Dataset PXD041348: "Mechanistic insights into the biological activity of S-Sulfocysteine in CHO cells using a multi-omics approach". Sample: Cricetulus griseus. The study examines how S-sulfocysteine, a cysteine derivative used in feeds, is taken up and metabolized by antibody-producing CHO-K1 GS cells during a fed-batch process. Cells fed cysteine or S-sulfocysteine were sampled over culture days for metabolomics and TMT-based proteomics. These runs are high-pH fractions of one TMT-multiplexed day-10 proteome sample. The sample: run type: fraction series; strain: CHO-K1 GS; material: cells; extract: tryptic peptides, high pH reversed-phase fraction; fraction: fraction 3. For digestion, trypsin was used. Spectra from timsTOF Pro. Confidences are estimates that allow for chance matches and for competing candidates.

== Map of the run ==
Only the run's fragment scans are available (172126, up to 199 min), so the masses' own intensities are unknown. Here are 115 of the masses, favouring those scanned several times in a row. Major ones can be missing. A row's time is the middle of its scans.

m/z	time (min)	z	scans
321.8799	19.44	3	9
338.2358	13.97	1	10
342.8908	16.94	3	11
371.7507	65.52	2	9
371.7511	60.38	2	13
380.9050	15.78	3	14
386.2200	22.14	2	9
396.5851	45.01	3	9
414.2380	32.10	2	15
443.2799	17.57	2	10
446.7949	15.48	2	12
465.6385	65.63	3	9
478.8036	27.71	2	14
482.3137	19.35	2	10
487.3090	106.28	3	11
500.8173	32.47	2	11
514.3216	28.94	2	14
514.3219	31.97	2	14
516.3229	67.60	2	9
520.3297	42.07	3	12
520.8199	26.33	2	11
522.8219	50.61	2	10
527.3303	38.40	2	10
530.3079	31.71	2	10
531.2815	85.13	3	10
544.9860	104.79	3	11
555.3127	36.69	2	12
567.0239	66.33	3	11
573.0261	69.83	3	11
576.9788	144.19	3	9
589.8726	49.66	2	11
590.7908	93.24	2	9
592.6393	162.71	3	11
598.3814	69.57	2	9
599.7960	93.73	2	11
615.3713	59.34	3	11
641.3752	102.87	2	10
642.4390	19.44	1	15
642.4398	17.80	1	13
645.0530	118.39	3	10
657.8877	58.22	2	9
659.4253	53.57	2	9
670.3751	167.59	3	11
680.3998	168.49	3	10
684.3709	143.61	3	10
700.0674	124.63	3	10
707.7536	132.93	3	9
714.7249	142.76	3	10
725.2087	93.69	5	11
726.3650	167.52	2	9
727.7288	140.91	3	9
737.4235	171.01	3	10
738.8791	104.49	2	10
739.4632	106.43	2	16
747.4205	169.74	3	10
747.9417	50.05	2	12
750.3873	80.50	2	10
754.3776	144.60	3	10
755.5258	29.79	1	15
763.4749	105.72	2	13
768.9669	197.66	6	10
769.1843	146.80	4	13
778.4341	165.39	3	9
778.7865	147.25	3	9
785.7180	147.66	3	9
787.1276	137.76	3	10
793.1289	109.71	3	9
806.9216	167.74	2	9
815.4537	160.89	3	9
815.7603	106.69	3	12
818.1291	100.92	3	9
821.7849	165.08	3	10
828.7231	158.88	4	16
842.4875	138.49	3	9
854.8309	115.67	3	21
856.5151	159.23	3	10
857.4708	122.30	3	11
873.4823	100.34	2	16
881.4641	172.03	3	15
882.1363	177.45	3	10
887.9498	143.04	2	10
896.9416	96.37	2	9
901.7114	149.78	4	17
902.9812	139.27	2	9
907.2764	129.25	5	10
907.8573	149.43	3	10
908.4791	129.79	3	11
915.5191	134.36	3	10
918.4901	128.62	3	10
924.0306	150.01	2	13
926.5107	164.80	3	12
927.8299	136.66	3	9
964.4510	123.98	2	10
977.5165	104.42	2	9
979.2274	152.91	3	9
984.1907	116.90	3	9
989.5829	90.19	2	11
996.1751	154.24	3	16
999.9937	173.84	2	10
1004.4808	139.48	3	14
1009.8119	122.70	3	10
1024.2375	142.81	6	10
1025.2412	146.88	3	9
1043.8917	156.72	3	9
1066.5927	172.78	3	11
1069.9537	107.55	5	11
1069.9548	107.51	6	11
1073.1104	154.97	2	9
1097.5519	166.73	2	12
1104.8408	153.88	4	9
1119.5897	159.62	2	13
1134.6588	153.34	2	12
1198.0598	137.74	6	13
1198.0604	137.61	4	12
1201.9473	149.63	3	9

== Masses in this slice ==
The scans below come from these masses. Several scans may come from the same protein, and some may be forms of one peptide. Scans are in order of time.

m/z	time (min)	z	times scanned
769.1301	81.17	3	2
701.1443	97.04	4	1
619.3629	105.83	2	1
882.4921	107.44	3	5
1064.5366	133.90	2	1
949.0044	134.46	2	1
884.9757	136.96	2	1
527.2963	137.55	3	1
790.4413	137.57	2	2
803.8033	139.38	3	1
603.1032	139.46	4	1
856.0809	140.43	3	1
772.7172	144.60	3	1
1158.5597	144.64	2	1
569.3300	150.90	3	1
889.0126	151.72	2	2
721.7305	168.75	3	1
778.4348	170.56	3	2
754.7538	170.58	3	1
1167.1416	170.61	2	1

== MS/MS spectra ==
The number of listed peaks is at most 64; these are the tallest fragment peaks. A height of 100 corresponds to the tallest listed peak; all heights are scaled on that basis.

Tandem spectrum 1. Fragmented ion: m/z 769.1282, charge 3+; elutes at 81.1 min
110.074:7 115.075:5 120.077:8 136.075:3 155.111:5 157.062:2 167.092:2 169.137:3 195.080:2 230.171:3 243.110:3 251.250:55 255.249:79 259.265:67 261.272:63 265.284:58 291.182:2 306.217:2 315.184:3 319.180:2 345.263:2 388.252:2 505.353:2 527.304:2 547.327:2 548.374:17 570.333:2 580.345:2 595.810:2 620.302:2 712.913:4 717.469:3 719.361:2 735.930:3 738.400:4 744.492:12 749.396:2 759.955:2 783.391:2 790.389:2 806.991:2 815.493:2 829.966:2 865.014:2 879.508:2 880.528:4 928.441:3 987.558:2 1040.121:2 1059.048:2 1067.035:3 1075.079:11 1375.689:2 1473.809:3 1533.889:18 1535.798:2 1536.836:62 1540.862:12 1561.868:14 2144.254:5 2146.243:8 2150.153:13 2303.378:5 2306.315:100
Fragment annotation:
548.374	y2 +PK[+304.2071]
744.492	y4 +PV
527.304	y7(2+) +DGH
712.913	b8(2+)
1561.868	b9 +H
829.966	b10(2+) +P
879.508	b11(2+) +V
1533.889	a9
110.074	immonium H
Peptide call: [+304.2071]-K[+304.2071]ISSDLDGHPVPK[+304.2071] (confidence 90%)
From: Transketolase (Tkt, G3GUU5)

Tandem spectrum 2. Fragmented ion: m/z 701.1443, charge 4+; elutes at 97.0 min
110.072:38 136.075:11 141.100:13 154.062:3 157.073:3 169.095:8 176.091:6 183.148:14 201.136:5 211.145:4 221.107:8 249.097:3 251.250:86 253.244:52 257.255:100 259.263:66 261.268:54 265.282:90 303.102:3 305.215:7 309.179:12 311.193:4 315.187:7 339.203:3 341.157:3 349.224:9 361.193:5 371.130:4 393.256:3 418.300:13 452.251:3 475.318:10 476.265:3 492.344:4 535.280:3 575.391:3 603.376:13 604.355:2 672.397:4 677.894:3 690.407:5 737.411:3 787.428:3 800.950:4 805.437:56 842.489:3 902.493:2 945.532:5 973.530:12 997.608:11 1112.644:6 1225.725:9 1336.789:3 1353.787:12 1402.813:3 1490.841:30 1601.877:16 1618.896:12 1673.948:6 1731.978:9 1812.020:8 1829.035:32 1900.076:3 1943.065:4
Fragment annotation:
997.608	y5
1112.644	y6 +D
1225.725	y7 +L
1353.787	y8 +Q
1490.841	y9 +H
1618.896	y10 +Q
1731.978	y11 +L
1829.035	y12 +P
1900.076	y13 +A
418.300	b1 +[+304.2071]-L
475.318	b2 +G
603.376	b3 +Q
690.407	b4 +S
805.437	b5 +D
902.493	b6 +P
973.530	b7 +A
604.355	y7-H2O(2+)
737.411	y9-NH3(2+)
1601.877	y10-NH3
800.950	y10-H2O(2+)
1812.020	y12-NH3
672.397	b4-H2O
787.428	b5-H2O
575.391	a3
945.532	a7
339.203	PLQ internal
476.265	PLQH internal
110.072	immonium H
136.075	immonium Y
305.215	intact tag
Peptide call: [+304.2071]-LGQSDPAPLQHQLDVYQK[+304.2071]R (confidence 99%)
From: Transketolase (Tkt, G3GUU5)

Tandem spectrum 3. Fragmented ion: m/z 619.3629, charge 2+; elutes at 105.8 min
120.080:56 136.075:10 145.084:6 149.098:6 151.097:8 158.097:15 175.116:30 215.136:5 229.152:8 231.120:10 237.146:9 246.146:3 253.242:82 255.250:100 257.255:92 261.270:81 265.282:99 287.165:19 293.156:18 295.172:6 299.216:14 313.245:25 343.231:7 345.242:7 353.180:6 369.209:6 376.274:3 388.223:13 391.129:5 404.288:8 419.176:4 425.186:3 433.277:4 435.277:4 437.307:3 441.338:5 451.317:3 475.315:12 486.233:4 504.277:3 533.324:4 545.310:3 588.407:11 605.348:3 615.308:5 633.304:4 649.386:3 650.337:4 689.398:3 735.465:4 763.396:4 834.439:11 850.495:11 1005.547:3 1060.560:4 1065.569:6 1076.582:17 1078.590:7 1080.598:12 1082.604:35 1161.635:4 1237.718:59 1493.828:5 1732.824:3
Fragment annotation:
175.116	y1 +R
388.223	y3 +VN
650.337	y5 +FD
763.396	y6 +I
834.439	y7 +A
404.288	b1 +[+304.2071]-V
475.315	b2 +A
588.407	b3 +I
735.465	b4 +F
850.495	b5 +D
486.233	y4-NH3
633.304	y5-NH3
1237.718	prec
120.080	immonium F
Peptide call: [+304.2071]-VAIFDVNR (confidence 70%); else anything else (confidence 30%)
From: Transketolase (Tkt, G3GUU5), if the peptide is right

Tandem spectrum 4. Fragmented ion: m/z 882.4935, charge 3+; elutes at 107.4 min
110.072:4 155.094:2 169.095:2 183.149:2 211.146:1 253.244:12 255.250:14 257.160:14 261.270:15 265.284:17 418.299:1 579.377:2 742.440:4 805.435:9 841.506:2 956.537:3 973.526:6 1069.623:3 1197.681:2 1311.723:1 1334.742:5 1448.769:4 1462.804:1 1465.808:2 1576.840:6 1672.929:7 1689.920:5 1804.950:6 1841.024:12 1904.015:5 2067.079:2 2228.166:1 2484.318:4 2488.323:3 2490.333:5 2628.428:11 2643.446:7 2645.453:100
Relative to scan 2, this peptide measures about 156.09 Da lighter. Shared peaks include that scan's b1, b5 and b7. Shifted by that mass: that scan's y5 to 841.506 (y4 here), y6 to 956.537 (y5 here), y7 to 1069.623 (y6 here), y8 to 1197.681 (y7 here), y9 to 1334.742 (y8 here).
Fragment annotation:
579.377	y2 +QK[+304.2071]
742.440	y3 +Y
841.506	y4 +V
956.537	y5 +D
1069.623	y6 +L
1197.681	y7 +Q
1334.742	y8 +H
1462.804	y9 +Q
1672.929	y11 +PL
1841.024	y13 +PA
2228.166	y17
418.299	b1 +[+304.2071]-L
805.435	b5
973.526	b7 +PA
1311.723	b10 +PLQ
1448.769	b11 +H
1576.840	b12 +Q
1689.920	b13 +L
1804.950	b14 +D
1904.015	b15 +V
2067.079	b16 +Y
2645.453	prec
110.072	immonium H
Peptide call: [+304.2071]-LGQSDPAPLQHQLDVYQK[+304.2071] (confidence 99%)
From: Transketolase (Tkt, G3GUU5)

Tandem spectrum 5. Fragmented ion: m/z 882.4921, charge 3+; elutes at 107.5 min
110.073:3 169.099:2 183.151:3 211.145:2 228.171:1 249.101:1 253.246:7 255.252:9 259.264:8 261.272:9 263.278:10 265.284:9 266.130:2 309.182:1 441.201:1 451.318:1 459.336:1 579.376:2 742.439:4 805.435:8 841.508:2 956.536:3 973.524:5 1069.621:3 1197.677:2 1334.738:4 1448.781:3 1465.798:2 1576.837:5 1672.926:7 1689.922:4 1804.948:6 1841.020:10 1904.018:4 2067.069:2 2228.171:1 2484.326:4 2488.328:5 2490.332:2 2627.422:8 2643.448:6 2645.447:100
Same precursor as scan 4 and at about the same time. Shared peaks include scan 4's y4, y5, y6, y7, y8, y11, y13 and y17.
Fragment annotation:
451.318	y1 +K[+304.2071]
579.376	y2 +Q
742.439	y3 +Y
841.508	y4 +V
956.536	y5 +D
1069.621	y6 +L
1197.677	y7 +Q
1334.738	y8 +H
1672.926	y11 +PLQ
1841.020	y13 +PA
2228.171	y17
805.435	b5
973.524	b7 +PA
1448.781	b11
1576.837	b12 +Q
1689.922	b13 +L
1804.948	b14 +D
1904.018	b15 +V
2067.069	b16 +Y
2645.447	prec
110.073	immonium H
Peptide call: [+304.2071]-LGQSDPAPLQHQLDVYQK[+304.2071] (confidence 99%)
From: Transketolase (Tkt, G3GUU5)

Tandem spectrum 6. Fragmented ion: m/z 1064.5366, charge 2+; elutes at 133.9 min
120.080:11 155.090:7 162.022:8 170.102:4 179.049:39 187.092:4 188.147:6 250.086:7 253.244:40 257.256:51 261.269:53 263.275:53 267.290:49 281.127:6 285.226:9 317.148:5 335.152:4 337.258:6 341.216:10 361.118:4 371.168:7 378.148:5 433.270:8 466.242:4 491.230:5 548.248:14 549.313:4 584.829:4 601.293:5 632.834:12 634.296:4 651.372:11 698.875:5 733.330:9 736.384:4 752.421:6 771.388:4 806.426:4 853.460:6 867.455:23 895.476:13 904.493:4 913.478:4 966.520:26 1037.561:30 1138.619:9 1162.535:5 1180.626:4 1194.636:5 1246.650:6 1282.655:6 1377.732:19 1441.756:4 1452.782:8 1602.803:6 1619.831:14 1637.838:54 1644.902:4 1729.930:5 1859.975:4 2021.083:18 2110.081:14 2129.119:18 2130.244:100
Fragment annotation:
179.049	y1 +C[+57.0215]
250.086	y2 +A
378.148	y4 +GA
491.230	y5 +L
548.248	y6 +G
733.330	y8 +GQ
1162.535	y13
433.270	b1 +[+304.2071]-Q
651.372	b3 +AF
752.421	b4 +T
867.455	b5 +D
966.520	b6 +V
1037.561	b7 +A
1138.619	b8 +T
1282.655	b10 +GS
1452.782	b12 +LG
1637.838	b14 +QG
1377.732	b11-H2O
1619.831	b14-H2O
317.148	ATGS internal
120.080	immonium F
Peptide call: [+304.2071]-QAFTDVATGSLGQGLGAAC[+57.0215] (confidence 99%)
From: Transketolase (Tkt, G3GUU5)

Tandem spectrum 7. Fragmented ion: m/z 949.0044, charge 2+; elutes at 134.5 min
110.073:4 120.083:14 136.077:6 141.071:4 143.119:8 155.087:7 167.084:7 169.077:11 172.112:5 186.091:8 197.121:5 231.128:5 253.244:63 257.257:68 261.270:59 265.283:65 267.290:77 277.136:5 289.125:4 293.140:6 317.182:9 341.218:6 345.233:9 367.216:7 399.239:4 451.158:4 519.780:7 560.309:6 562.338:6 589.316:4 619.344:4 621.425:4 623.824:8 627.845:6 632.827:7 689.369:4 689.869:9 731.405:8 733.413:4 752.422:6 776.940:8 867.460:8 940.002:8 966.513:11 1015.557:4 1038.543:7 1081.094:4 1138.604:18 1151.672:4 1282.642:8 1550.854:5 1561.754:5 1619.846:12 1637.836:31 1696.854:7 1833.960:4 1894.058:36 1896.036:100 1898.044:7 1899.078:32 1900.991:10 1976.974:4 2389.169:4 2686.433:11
Relative to scan 6, the neutral mass is about 231.06 Da lighter. Shared peaks include that scan's b4, b5, b6, b8, b10 and b14. Shifted by that mass: scan 6's y6 to 317.182 (y4 here).
Fragment annotation:
317.182	y4
752.422	b4
867.460	b5 +D
966.513	b6 +V
1138.604	b8 +AT
1282.642	b10 +GS
1637.836	b14
1619.846	b14-H2O
940.002	prec-H2O(2+)
120.083	immonium F
Peptide call: [+304.2071]-QAFTDVATGSLGQGLGA (confidence 65%); else anything else (confidence 35%)
From: Transketolase (Tkt, G3GUU5), if the peptide is right

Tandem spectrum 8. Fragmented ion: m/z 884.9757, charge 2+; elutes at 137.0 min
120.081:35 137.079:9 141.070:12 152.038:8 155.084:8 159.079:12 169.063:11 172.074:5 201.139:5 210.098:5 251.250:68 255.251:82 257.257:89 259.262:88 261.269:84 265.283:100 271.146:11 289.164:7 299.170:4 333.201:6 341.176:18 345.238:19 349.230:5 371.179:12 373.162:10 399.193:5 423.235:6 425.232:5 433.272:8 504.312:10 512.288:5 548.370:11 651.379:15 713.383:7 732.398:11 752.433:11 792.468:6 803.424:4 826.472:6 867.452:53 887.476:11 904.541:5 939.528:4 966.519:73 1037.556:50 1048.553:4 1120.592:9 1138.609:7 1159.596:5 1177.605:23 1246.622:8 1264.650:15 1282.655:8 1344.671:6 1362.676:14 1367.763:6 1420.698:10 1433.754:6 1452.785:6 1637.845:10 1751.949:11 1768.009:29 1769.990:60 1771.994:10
Compared with scan 6, the neutral mass is about 359.12 Da lighter. Recurring here: scan 6's b4, b5, b6, b7, b8, b10, b12 and b14. Shifted by that mass: scan 6's y13 to 803.424 (y9 here).
Fragment annotation:
732.398	y8
803.424	y9 +A
433.272	b1 +[+304.2071]-Q
504.312	b2 +A
651.379	b3 +F
752.433	b4 +T
867.452	b5 +D
966.519	b6 +V
1037.556	b7 +A
1138.609	b8 +T
1282.655	b10 +GS
1452.785	b12 +LG
1637.845	b14 +QG
299.170	y3-H2O
1120.592	b8-H2O
1177.605	b9-H2O
1264.650	b10-H2O
120.081	immonium F
Peptide call: [+304.2071]-QAFTDVATGSLGQGL (confidence 99%)
From: Transketolase (Tkt, G3GUU5)

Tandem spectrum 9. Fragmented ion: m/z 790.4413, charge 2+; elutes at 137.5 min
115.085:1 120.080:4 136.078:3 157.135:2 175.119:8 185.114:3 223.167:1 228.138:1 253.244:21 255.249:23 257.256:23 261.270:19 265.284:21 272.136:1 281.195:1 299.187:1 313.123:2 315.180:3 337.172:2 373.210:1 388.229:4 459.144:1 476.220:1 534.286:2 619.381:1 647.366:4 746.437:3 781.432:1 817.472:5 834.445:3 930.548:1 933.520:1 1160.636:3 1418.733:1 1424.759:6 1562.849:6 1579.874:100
Fragment annotation:
175.119	y1 +R
388.229	y3 +VN
834.445	y7
933.520	y8 +V
1160.636	y10 +NL
534.286	b2 +[+304.2071]-DN
647.366	b3 +L
746.437	b4 +V
817.472	b5 +A
930.548	b6 +I
272.136	y2-NH3
619.381	a3
781.432	prec-H2O(2+)
1579.874	prec
120.080	immonium F
Peptide call: [+304.2071]-DNLVAIFDVNR (confidence 99%)
From: Transketolase (Tkt, G3GUU5)

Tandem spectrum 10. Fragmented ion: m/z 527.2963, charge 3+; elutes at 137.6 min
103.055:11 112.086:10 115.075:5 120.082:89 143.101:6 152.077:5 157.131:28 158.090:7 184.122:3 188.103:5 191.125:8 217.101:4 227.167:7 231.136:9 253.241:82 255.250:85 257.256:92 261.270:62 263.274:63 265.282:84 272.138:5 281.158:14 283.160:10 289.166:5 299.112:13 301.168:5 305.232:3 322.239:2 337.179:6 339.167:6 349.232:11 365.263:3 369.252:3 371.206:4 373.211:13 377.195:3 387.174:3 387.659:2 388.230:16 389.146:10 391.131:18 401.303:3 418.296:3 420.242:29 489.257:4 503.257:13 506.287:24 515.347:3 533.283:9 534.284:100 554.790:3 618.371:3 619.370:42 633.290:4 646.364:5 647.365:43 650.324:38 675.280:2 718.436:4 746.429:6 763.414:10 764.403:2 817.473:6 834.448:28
Same neutral mass as scan 9, in a different charge state and at about the same time. The peaks in common include that scan's b2, b3, b4, b5, y3 and y7.
Fragment annotation:
289.166	y2 +NR
388.230	y3 +V
503.257	y4 +D
650.324	y5 +F
763.414	y6 +I
834.448	y7 +A
420.242	b1 +[+304.2071]-D
534.284	b2 +N
647.365	b3 +L
746.429	b4 +V
817.473	b5 +A
158.090	y1-NH3
272.138	y2-NH3
371.206	y3-NH3
633.290	y5-NH3
506.287	a2
619.370	a3
112.086	immonium R-NH3
120.082	immonium F
Peptide call: [+304.2071]-DNLVAIFDVNR (confidence 99%)
From: Transketolase (Tkt, G3GUU5)

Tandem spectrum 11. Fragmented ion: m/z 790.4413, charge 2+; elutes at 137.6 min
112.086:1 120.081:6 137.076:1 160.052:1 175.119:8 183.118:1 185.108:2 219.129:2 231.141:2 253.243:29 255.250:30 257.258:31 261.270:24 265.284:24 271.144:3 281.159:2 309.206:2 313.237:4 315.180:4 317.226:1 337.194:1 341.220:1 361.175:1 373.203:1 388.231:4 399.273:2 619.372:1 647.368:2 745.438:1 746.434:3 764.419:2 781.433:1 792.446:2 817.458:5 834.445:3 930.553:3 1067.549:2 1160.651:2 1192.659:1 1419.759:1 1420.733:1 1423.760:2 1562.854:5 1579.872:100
Same precursor as scan 9 and at about the same time. The peaks in common include scan 9's b3, b4, b5, b6, y1, y3, y7 and y10.
Fragment annotation:
175.119	y1 +R
388.231	y3 +VN
834.445	y7
1160.651	y10 +NLV
647.368	b3 +[+304.2071]-DNL
746.434	b4 +V
817.458	b5 +A
930.553	b6 +I
1192.659	b8 +FD
373.203	y6-H2O(2+)
619.372	a3
781.433	prec-H2O(2+)
1579.872	prec
112.086	immonium R-NH3
120.081	immonium F
Peptide call: [+304.2071]-DNLVAIFDVNR (confidence 85%); else anything else (confidence 15%)
From: Transketolase (Tkt, G3GUU5)

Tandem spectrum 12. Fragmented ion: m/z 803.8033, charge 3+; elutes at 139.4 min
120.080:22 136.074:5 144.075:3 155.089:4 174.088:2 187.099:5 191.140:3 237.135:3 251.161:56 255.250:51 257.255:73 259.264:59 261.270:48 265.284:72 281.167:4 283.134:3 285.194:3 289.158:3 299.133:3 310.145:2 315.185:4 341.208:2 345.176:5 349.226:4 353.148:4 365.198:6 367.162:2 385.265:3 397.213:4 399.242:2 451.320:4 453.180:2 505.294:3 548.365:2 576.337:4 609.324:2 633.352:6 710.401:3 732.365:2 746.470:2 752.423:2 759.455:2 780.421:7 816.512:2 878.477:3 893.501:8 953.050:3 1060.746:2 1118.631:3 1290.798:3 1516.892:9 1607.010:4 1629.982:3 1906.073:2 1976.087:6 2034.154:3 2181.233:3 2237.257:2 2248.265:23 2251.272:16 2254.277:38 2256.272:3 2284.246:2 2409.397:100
Fragment annotation:
451.320	y1 +K[+304.2071]
1290.798	y8
1516.892	y10 +PE
1629.982	y11 +L
953.050	y14(2+) +AGF
2034.154	y15 +E
505.294	b2 +[+304.2071]-AE
633.352	b4 +AG
780.421	b5 +F
893.501	b6 +L
752.423	a5
2409.397	prec
120.080	immonium F
Peptide call: [+304.2071]-AEAGFLPETELLNLRK[+304.2071] (confidence 85%); else anything else (confidence 15%)
From: Transketolase (Tkt, G3GUU5)

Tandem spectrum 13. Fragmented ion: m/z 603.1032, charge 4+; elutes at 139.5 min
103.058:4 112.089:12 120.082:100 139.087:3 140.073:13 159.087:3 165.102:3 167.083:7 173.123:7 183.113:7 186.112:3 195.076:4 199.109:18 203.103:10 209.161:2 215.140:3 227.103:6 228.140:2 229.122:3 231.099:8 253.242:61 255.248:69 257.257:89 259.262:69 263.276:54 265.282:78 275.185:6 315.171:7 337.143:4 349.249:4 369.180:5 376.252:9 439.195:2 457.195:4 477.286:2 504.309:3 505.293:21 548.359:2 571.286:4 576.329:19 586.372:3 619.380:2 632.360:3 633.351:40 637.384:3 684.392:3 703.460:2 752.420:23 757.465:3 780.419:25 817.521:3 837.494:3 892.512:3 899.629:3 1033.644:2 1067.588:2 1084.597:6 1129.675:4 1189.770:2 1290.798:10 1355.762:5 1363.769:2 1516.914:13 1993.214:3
Same neutral mass as scan 12, at another charge and at about the same time. Recurring here: that scan's b2, b4, b5, y8 and y10.
Fragment annotation:
1189.770	y7
1290.798	y8 +T
1516.914	y10 +PE
376.252	b1 +[+304.2071]-A
505.293	b2 +E
576.329	b3 +A
633.351	b4 +G
780.419	b5 +F
817.521	y4-NH3
586.372	y7-H2O(2+)
637.384	y8-NH3(2+)
752.420	a5
457.195	PETE internal
120.082	immonium F
Peptide call: [+304.2071]-AEAGFLPETELLNLRK[+304.2071] (confidence 99%)
From: Transketolase (Tkt, G3GUU5)

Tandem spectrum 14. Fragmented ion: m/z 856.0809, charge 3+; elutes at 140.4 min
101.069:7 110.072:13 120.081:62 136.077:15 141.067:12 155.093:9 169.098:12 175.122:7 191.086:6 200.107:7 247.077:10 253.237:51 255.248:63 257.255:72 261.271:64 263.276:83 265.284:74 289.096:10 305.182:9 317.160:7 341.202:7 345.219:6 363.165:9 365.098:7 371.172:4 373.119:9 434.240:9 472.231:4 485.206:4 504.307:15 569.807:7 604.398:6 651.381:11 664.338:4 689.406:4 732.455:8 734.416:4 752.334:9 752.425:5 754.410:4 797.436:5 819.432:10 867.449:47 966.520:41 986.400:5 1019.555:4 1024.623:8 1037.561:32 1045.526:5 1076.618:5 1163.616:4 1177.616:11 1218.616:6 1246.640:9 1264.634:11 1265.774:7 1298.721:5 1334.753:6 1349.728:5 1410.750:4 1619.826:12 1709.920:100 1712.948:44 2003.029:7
Compared with scan 6, the neutral mass is about 438.16 Da heavier. Recurring here: that scan's b3, b4, b5, b6 and b7. Shifted by that mass: scan 6's y6 to 986.400 (y10 here).
Fragment annotation:
986.400	y10
504.307	b2 +[+304.2071]-QA
651.381	b3 +F
752.425	b4 +T
867.449	b5 +D
966.520	b6 +V
1037.561	b7 +A
734.416	b4-H2O
1019.555	b7-H2O
1177.616	b9-H2O
1264.634	b10-H2O
1619.826	b14-H2O
289.096	AC[+57.0215]G internal
120.081	immonium F
136.077	immonium Y
Peptide call: [+304.2071]-QAFTDVATGSLGQGLGAAC[+57.0215]GM[+15.9949]AY (confidence 90%)
From: Transketolase (Tkt, G3GUU5)

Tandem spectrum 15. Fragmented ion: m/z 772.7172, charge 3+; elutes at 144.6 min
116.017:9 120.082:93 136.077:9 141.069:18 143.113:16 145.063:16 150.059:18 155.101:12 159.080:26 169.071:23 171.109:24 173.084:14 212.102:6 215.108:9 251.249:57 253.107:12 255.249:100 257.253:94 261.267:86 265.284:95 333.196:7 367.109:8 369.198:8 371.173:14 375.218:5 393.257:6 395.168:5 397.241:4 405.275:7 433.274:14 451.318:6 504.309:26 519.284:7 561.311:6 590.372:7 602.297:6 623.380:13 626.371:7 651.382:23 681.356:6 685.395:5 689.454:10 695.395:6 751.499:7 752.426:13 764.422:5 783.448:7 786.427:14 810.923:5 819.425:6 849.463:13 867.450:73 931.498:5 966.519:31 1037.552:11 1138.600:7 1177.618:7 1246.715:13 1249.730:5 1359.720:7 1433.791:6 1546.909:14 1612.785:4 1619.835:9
Compared with scan 6, the neutral mass is about 188.07 Da heavier. The peaks in common include that scan's b1, b3, b4, b5, b6, b7 and b8.
Fragment annotation:
150.059	y1 +M
367.109	y3 +C[+57.0215]G
433.274	b1 +[+304.2071]-Q
504.309	b2 +A
651.382	b3 +F
752.426	b4 +T
867.450	b5 +D
966.519	b6 +V
1037.552	b7 +A
1138.600	b8 +T
1177.618	b9-H2O
1619.835	b14-H2O
405.275	a1
623.380	a3
120.082	immonium F
Peptide call: [+304.2071]-QAFTDVATGSLGQGLGAAC[+57.0215]GM (confidence 99%)
From: Transketolase (Tkt, G3GUU5)

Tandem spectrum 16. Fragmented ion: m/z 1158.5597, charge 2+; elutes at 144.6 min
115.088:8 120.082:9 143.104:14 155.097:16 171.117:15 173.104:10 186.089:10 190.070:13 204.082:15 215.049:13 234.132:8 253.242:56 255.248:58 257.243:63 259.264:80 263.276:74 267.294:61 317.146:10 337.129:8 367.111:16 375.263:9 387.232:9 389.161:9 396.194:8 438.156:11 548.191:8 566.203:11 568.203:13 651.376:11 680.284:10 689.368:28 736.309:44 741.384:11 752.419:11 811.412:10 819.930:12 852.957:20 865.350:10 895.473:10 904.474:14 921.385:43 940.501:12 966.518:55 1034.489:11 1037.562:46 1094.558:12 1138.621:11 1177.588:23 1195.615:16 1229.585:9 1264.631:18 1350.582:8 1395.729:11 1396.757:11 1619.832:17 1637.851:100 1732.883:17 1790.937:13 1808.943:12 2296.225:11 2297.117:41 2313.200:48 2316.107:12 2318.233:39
Same neutral mass as scan 15, at another charge and at about the same time. Recurring here: scan 15's b3, b4, b6, b7, b8 and y3.
Fragment annotation:
367.111	y3 +C[+57.0215]GM
438.156	y4 +A
566.203	y6 +GA
736.309	y8 +GL
921.385	y10 +GQ
1034.489	y11 +L
651.376	b3 +[+304.2071]-QAF
752.419	b4 +T
966.518	b6 +DV
1037.562	b7 +A
1138.621	b8 +T
1195.615	b9 +G
1395.729	b11 +SL
1637.851	b14 +GQG
1264.631	b10-H2O
1619.832	b14-H2O
1790.937	b16-NH3
2316.107	prec
317.146	ATGS internal
120.082	immonium F
Peptide call: [+304.2071]-QAFTDVATGSLGQGLGAAC[+57.0215]GM (confidence 98%)
From: Transketolase (Tkt, G3GUU5)

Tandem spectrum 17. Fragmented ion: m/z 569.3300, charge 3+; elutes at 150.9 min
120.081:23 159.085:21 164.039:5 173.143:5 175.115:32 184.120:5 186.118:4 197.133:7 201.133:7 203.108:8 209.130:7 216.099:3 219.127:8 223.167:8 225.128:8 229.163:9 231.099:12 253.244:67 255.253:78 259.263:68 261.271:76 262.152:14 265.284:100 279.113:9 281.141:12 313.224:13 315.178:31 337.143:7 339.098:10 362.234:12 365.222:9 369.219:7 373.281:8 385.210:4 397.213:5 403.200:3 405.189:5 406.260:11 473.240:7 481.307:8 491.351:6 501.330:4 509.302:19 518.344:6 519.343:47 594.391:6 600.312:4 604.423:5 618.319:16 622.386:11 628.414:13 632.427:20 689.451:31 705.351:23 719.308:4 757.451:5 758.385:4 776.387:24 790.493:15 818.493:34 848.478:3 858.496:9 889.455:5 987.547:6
Fragment annotation:
628.414	y5
757.451	y6 +E
858.496	y7 +T
987.547	y8 +E
362.234	b1 +[+304.2071]-G
509.302	b2 +F
622.386	b3 +L
848.478	b5 +PE
481.307	a2
594.391	a3
120.081	immonium F
Peptide call: [+304.2071]-GFLPETELLNLR (confidence 85%); else anything else (confidence 15%)
From: Transketolase (Tkt, G3GUU5)

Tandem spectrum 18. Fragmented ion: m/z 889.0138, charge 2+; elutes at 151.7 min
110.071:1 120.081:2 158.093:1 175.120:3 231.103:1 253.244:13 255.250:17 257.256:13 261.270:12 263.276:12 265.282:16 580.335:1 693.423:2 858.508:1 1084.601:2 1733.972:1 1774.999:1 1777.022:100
Relative to scan 17, the neutral mass is about 71.04 Da heavier. The peaks in common include scan 17's y7. Shifted by that mass: that scan's b2 to 580.335 (b3 here), b3 to 693.423 (b4 here).
Fragment annotation:
175.120	y1 +R
858.508	y7
1084.601	y9 +PE
580.335	b3 +[+304.2071]-AGF
693.423	b4 +L
158.093	y1-NH3
1777.022	prec
120.081	immonium F
Peptide call: [+304.2071]-AGFLPETELLNLR (confidence 90%)
From: Transketolase (Tkt, G3GUU5)

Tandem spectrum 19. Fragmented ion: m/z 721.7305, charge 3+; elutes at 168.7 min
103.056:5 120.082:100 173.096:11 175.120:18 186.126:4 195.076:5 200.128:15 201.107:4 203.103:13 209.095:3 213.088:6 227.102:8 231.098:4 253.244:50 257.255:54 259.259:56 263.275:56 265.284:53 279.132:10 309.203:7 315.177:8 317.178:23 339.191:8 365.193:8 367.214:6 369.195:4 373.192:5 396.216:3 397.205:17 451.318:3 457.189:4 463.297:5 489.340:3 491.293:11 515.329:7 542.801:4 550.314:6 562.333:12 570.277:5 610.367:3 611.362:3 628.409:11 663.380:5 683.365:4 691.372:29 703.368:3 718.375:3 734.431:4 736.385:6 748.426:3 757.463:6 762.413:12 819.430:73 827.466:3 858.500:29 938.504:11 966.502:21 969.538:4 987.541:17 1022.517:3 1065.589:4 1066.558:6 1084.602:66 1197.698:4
Against scan 18, the neutral mass is about 386.16 Da heavier. Recurring here: that scan's y1, y7 and y9. Moved by the same mass: scan 18's b3 to 966.502 (b6 here).
Fragment annotation:
175.120	y1 +R
515.329	y4 +LNL
628.409	y5 +L
757.463	y6 +E
858.500	y7 +T
987.541	y8 +E
1084.602	y9 +P
542.801	y9(2+)
1197.698	y10 +L
491.293	b1 +[+304.2071]-W
562.333	b2 +A
691.372	b3 +E
762.413	b4 +A
819.430	b5 +G
966.502	b6 +F
969.538	y8-H2O
463.297	a1
663.380	a3
938.504	a6
203.103	ET-CO internal
213.088	ET-H2O internal
227.102	PE internal
231.098	ET internal
457.189	PETE internal
570.277	PETEL internal
683.365	PETELL internal
120.082	immonium F
Peptide call: [+304.2071]-WAEAGFLPETELLNLR (confidence 99%)
From: Transketolase (Tkt, G3GUU5)

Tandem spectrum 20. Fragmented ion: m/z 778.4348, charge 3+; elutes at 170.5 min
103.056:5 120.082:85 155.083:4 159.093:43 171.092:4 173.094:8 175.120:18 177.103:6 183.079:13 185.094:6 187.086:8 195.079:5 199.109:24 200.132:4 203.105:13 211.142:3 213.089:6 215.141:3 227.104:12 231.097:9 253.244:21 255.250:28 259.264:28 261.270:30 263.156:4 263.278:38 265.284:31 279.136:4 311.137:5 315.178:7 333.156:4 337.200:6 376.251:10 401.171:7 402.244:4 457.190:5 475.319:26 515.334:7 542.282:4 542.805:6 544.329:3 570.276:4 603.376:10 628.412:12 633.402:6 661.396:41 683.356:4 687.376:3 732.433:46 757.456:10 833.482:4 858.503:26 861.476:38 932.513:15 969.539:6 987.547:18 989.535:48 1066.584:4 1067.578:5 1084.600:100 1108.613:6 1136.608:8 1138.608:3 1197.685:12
Compared with scan 19, this peptide measures about 170.11 Da heavier. Recurring here: that scan's y4, y5, y6, y7, y8, y9, y9(2+) and y10. Moved by the same mass: scan 19's b1 to 661.396 (b3 here), b2 to 732.433 (b4 here), b3 to 861.476 (b5 here), b4 to 932.513 (b6 here), b5 to 989.535 (b7 here).
Fragment annotation:
175.120	y1 +R
402.244	y3 +NL
515.334	y4 +L
628.412	y5 +L
757.456	y6 +E
858.503	y7 +T
987.547	y8 +E
1084.600	y9 +P
542.805	y9(2+)
1197.685	y10 +L
376.251	b1 +[+304.2071]-A
475.319	b2 +V
661.396	b3 +W
732.433	b4 +A
861.476	b5 +E
932.513	b6 +A
989.535	b7 +G
1136.608	b8 +F
969.539	y8-H2O
1066.584	y9-H2O
1067.578	y9-NH3
633.402	a3
833.482	a5
1108.613	a8
199.109	PE-CO internal
211.142	LP internal
227.104	PE internal
231.097	ET internal
457.190	PETE internal
570.276	PETEL internal
683.356	PETELL internal
120.082	immonium F
159.093	immonium W
Peptide call: [+304.2071]-AVWAEAGFLPETELLNLR (confidence 99%)
From: Transketolase (Tkt, G3GUU5)

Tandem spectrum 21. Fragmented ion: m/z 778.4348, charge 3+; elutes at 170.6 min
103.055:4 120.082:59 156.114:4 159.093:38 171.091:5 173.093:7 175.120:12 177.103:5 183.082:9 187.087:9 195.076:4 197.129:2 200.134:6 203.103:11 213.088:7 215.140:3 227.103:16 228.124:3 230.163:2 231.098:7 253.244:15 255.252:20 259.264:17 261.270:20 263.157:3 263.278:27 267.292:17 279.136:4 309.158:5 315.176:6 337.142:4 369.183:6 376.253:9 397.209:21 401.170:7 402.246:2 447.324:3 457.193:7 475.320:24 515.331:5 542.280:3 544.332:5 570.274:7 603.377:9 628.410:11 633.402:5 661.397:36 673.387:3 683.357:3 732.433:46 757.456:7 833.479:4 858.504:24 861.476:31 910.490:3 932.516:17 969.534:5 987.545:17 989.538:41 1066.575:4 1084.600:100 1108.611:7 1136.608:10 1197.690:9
The same precursor as scan 20 and at about the same time. Shared peaks include scan 20's y3, y4, y5, y6, y7, y8, y9 and y10.
Fragment annotation:
175.120	y1 +R
402.246	y3 +NL
515.331	y4 +L
628.410	y5 +L
757.456	y6 +E
858.504	y7 +T
987.545	y8 +E
1084.600	y9 +P
1197.690	y10 +L
376.253	b1 +[+304.2071]-A
475.320	b2 +V
661.397	b3 +W
732.433	b4 +A
861.476	b5 +E
932.516	b6 +A
989.538	b7 +G
1136.608	b8 +F
969.534	y8-H2O
447.324	a2
633.402	a3
833.479	a5
1108.611	a8
203.103	ET-CO internal
213.088	ET-H2O internal
227.103	PE internal
231.098	ET internal
457.193	PETE internal
570.274	PETEL internal
683.357	PETELL internal
120.082	immonium F
159.093	immonium W
Peptide call: [+304.2071]-AVWAEAGFLPETELLNLR (confidence 99%)
From: Transketolase (Tkt, G3GUU5)

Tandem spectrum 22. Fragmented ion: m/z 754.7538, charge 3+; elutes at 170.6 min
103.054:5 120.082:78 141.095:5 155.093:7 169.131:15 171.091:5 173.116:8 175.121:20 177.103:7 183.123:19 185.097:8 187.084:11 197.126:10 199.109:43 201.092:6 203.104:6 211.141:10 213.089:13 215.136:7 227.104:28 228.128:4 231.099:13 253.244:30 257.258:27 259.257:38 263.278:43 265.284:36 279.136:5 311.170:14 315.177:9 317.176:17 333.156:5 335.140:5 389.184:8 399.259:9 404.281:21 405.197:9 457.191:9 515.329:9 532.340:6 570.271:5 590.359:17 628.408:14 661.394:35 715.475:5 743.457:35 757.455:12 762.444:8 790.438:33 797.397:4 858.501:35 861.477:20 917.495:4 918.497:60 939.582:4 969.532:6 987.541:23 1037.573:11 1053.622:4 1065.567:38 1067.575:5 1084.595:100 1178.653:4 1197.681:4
Relative to scan 20, this peptide measures about 71.04 Da lighter. Recurring here: scan 20's y1, y4, y5, y6, y7, y8, y9 and y10. Shifted by that mass: that scan's b2 to 404.281 (b1 here), b3 to 590.359 (b2 here), b4 to 661.394 (b3 here), b5 to 790.438 (b4 here), b6 to 861.477 (b5 here).
Fragment annotation:
175.121	y1 +R
515.329	y4 +LNL
628.408	y5 +L
757.455	y6 +E
858.501	y7 +T
987.541	y8 +E
1084.595	y9 +P
1197.681	y10 +L
404.281	b1 +[+304.2071]-V
590.359	b2 +W
661.394	b3 +A
790.438	b4 +E
861.477	b5 +A
918.497	b6 +G
1065.567	b7 +F
1178.653	b8 +L
969.532	y8-H2O
1067.575	y9-NH3
762.444	a4
1037.573	a7
199.109	PE-CO internal
203.104	ET-CO internal
227.104	PE internal
231.099	ET internal
457.191	PETE internal
570.271	PETEL internal
120.082	immonium F
Peptide call: [+304.2071]-VWAEAGFLPETELLNLR (confidence 99%)
From: Transketolase (Tkt, G3GUU5)

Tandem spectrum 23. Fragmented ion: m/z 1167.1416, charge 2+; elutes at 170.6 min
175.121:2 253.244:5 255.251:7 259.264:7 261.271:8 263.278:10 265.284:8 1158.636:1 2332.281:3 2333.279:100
Fragment annotation:
175.121	y1 +R
1158.636	prec-NH3(2+)
2333.279	prec
Peptide call: [+304.2071]-AVWAEAGFLPETELLNLR (confidence 60%); else anything else (confidence 40%)
From: Transketolase (Tkt, G3GUU5), if the peptide is right

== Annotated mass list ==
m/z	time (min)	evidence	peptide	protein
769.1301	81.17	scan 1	[+304.2071]-K[+304.2071]ISSDLDGHPVPK[+304.2071]	Tkt
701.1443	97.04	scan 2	[+304.2071]-LGQSDPAPLQHQLDVYQK[+304.2071]R	Tkt
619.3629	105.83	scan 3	[+304.2071]-VAIFDVNR (uncertain)	Tkt, if the peptide is right
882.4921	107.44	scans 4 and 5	[+304.2071]-LGQSDPAPLQHQLDVYQK[+304.2071]	Tkt
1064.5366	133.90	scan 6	[+304.2071]-QAFTDVATGSLGQGLGAAC[+57.0215]	Tkt
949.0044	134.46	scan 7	[+304.2071]-QAFTDVATGSLGQGLGA (uncertain)	Tkt, if the peptide is right
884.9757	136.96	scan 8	[+304.2071]-QAFTDVATGSLGQGL	Tkt
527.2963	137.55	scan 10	[+304.2071]-DNLVAIFDVNR	Tkt
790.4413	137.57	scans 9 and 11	[+304.2071]-DNLVAIFDVNR	Tkt
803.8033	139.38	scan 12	[+304.2071]-AEAGFLPETELLNLRK[+304.2071]	Tkt
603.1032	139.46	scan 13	[+304.2071]-AEAGFLPETELLNLRK[+304.2071]	Tkt
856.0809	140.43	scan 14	[+304.2071]-QAFTDVATGSLGQGLGAAC[+57.0215]GM[+15.9949]AY	Tkt
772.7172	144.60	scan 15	[+304.2071]-QAFTDVATGSLGQGLGAAC[+57.0215]GM	Tkt
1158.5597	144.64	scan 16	[+304.2071]-QAFTDVATGSLGQGLGAAC[+57.0215]GM	Tkt
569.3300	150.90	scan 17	[+304.2071]-GFLPETELLNLR	Tkt
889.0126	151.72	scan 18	[+304.2071]-AGFLPETELLNLR	Tkt
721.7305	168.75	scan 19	[+304.2071]-WAEAGFLPETELLNLR	Tkt
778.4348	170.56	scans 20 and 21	[+304.2071]-AVWAEAGFLPETELLNLR	Tkt
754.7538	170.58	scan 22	[+304.2071]-VWAEAGFLPETELLNLR	Tkt
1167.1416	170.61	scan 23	[+304.2071]-AVWAEAGFLPETELLNLR (uncertain)	Tkt, if the peptide is right

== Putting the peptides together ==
- Scans 1, 2, 4, 5, 6, 8, 9, 10, 11, 12, 13, 14, 15, 16, 17, 18, 19, 20, 21 and 22: 14 peptides of Transketolase (Tkt, G3GUU5). These scans cover residues 84-137 and 176-205 of its 623 residues. Scans 3, 7 and 23 may belong here too.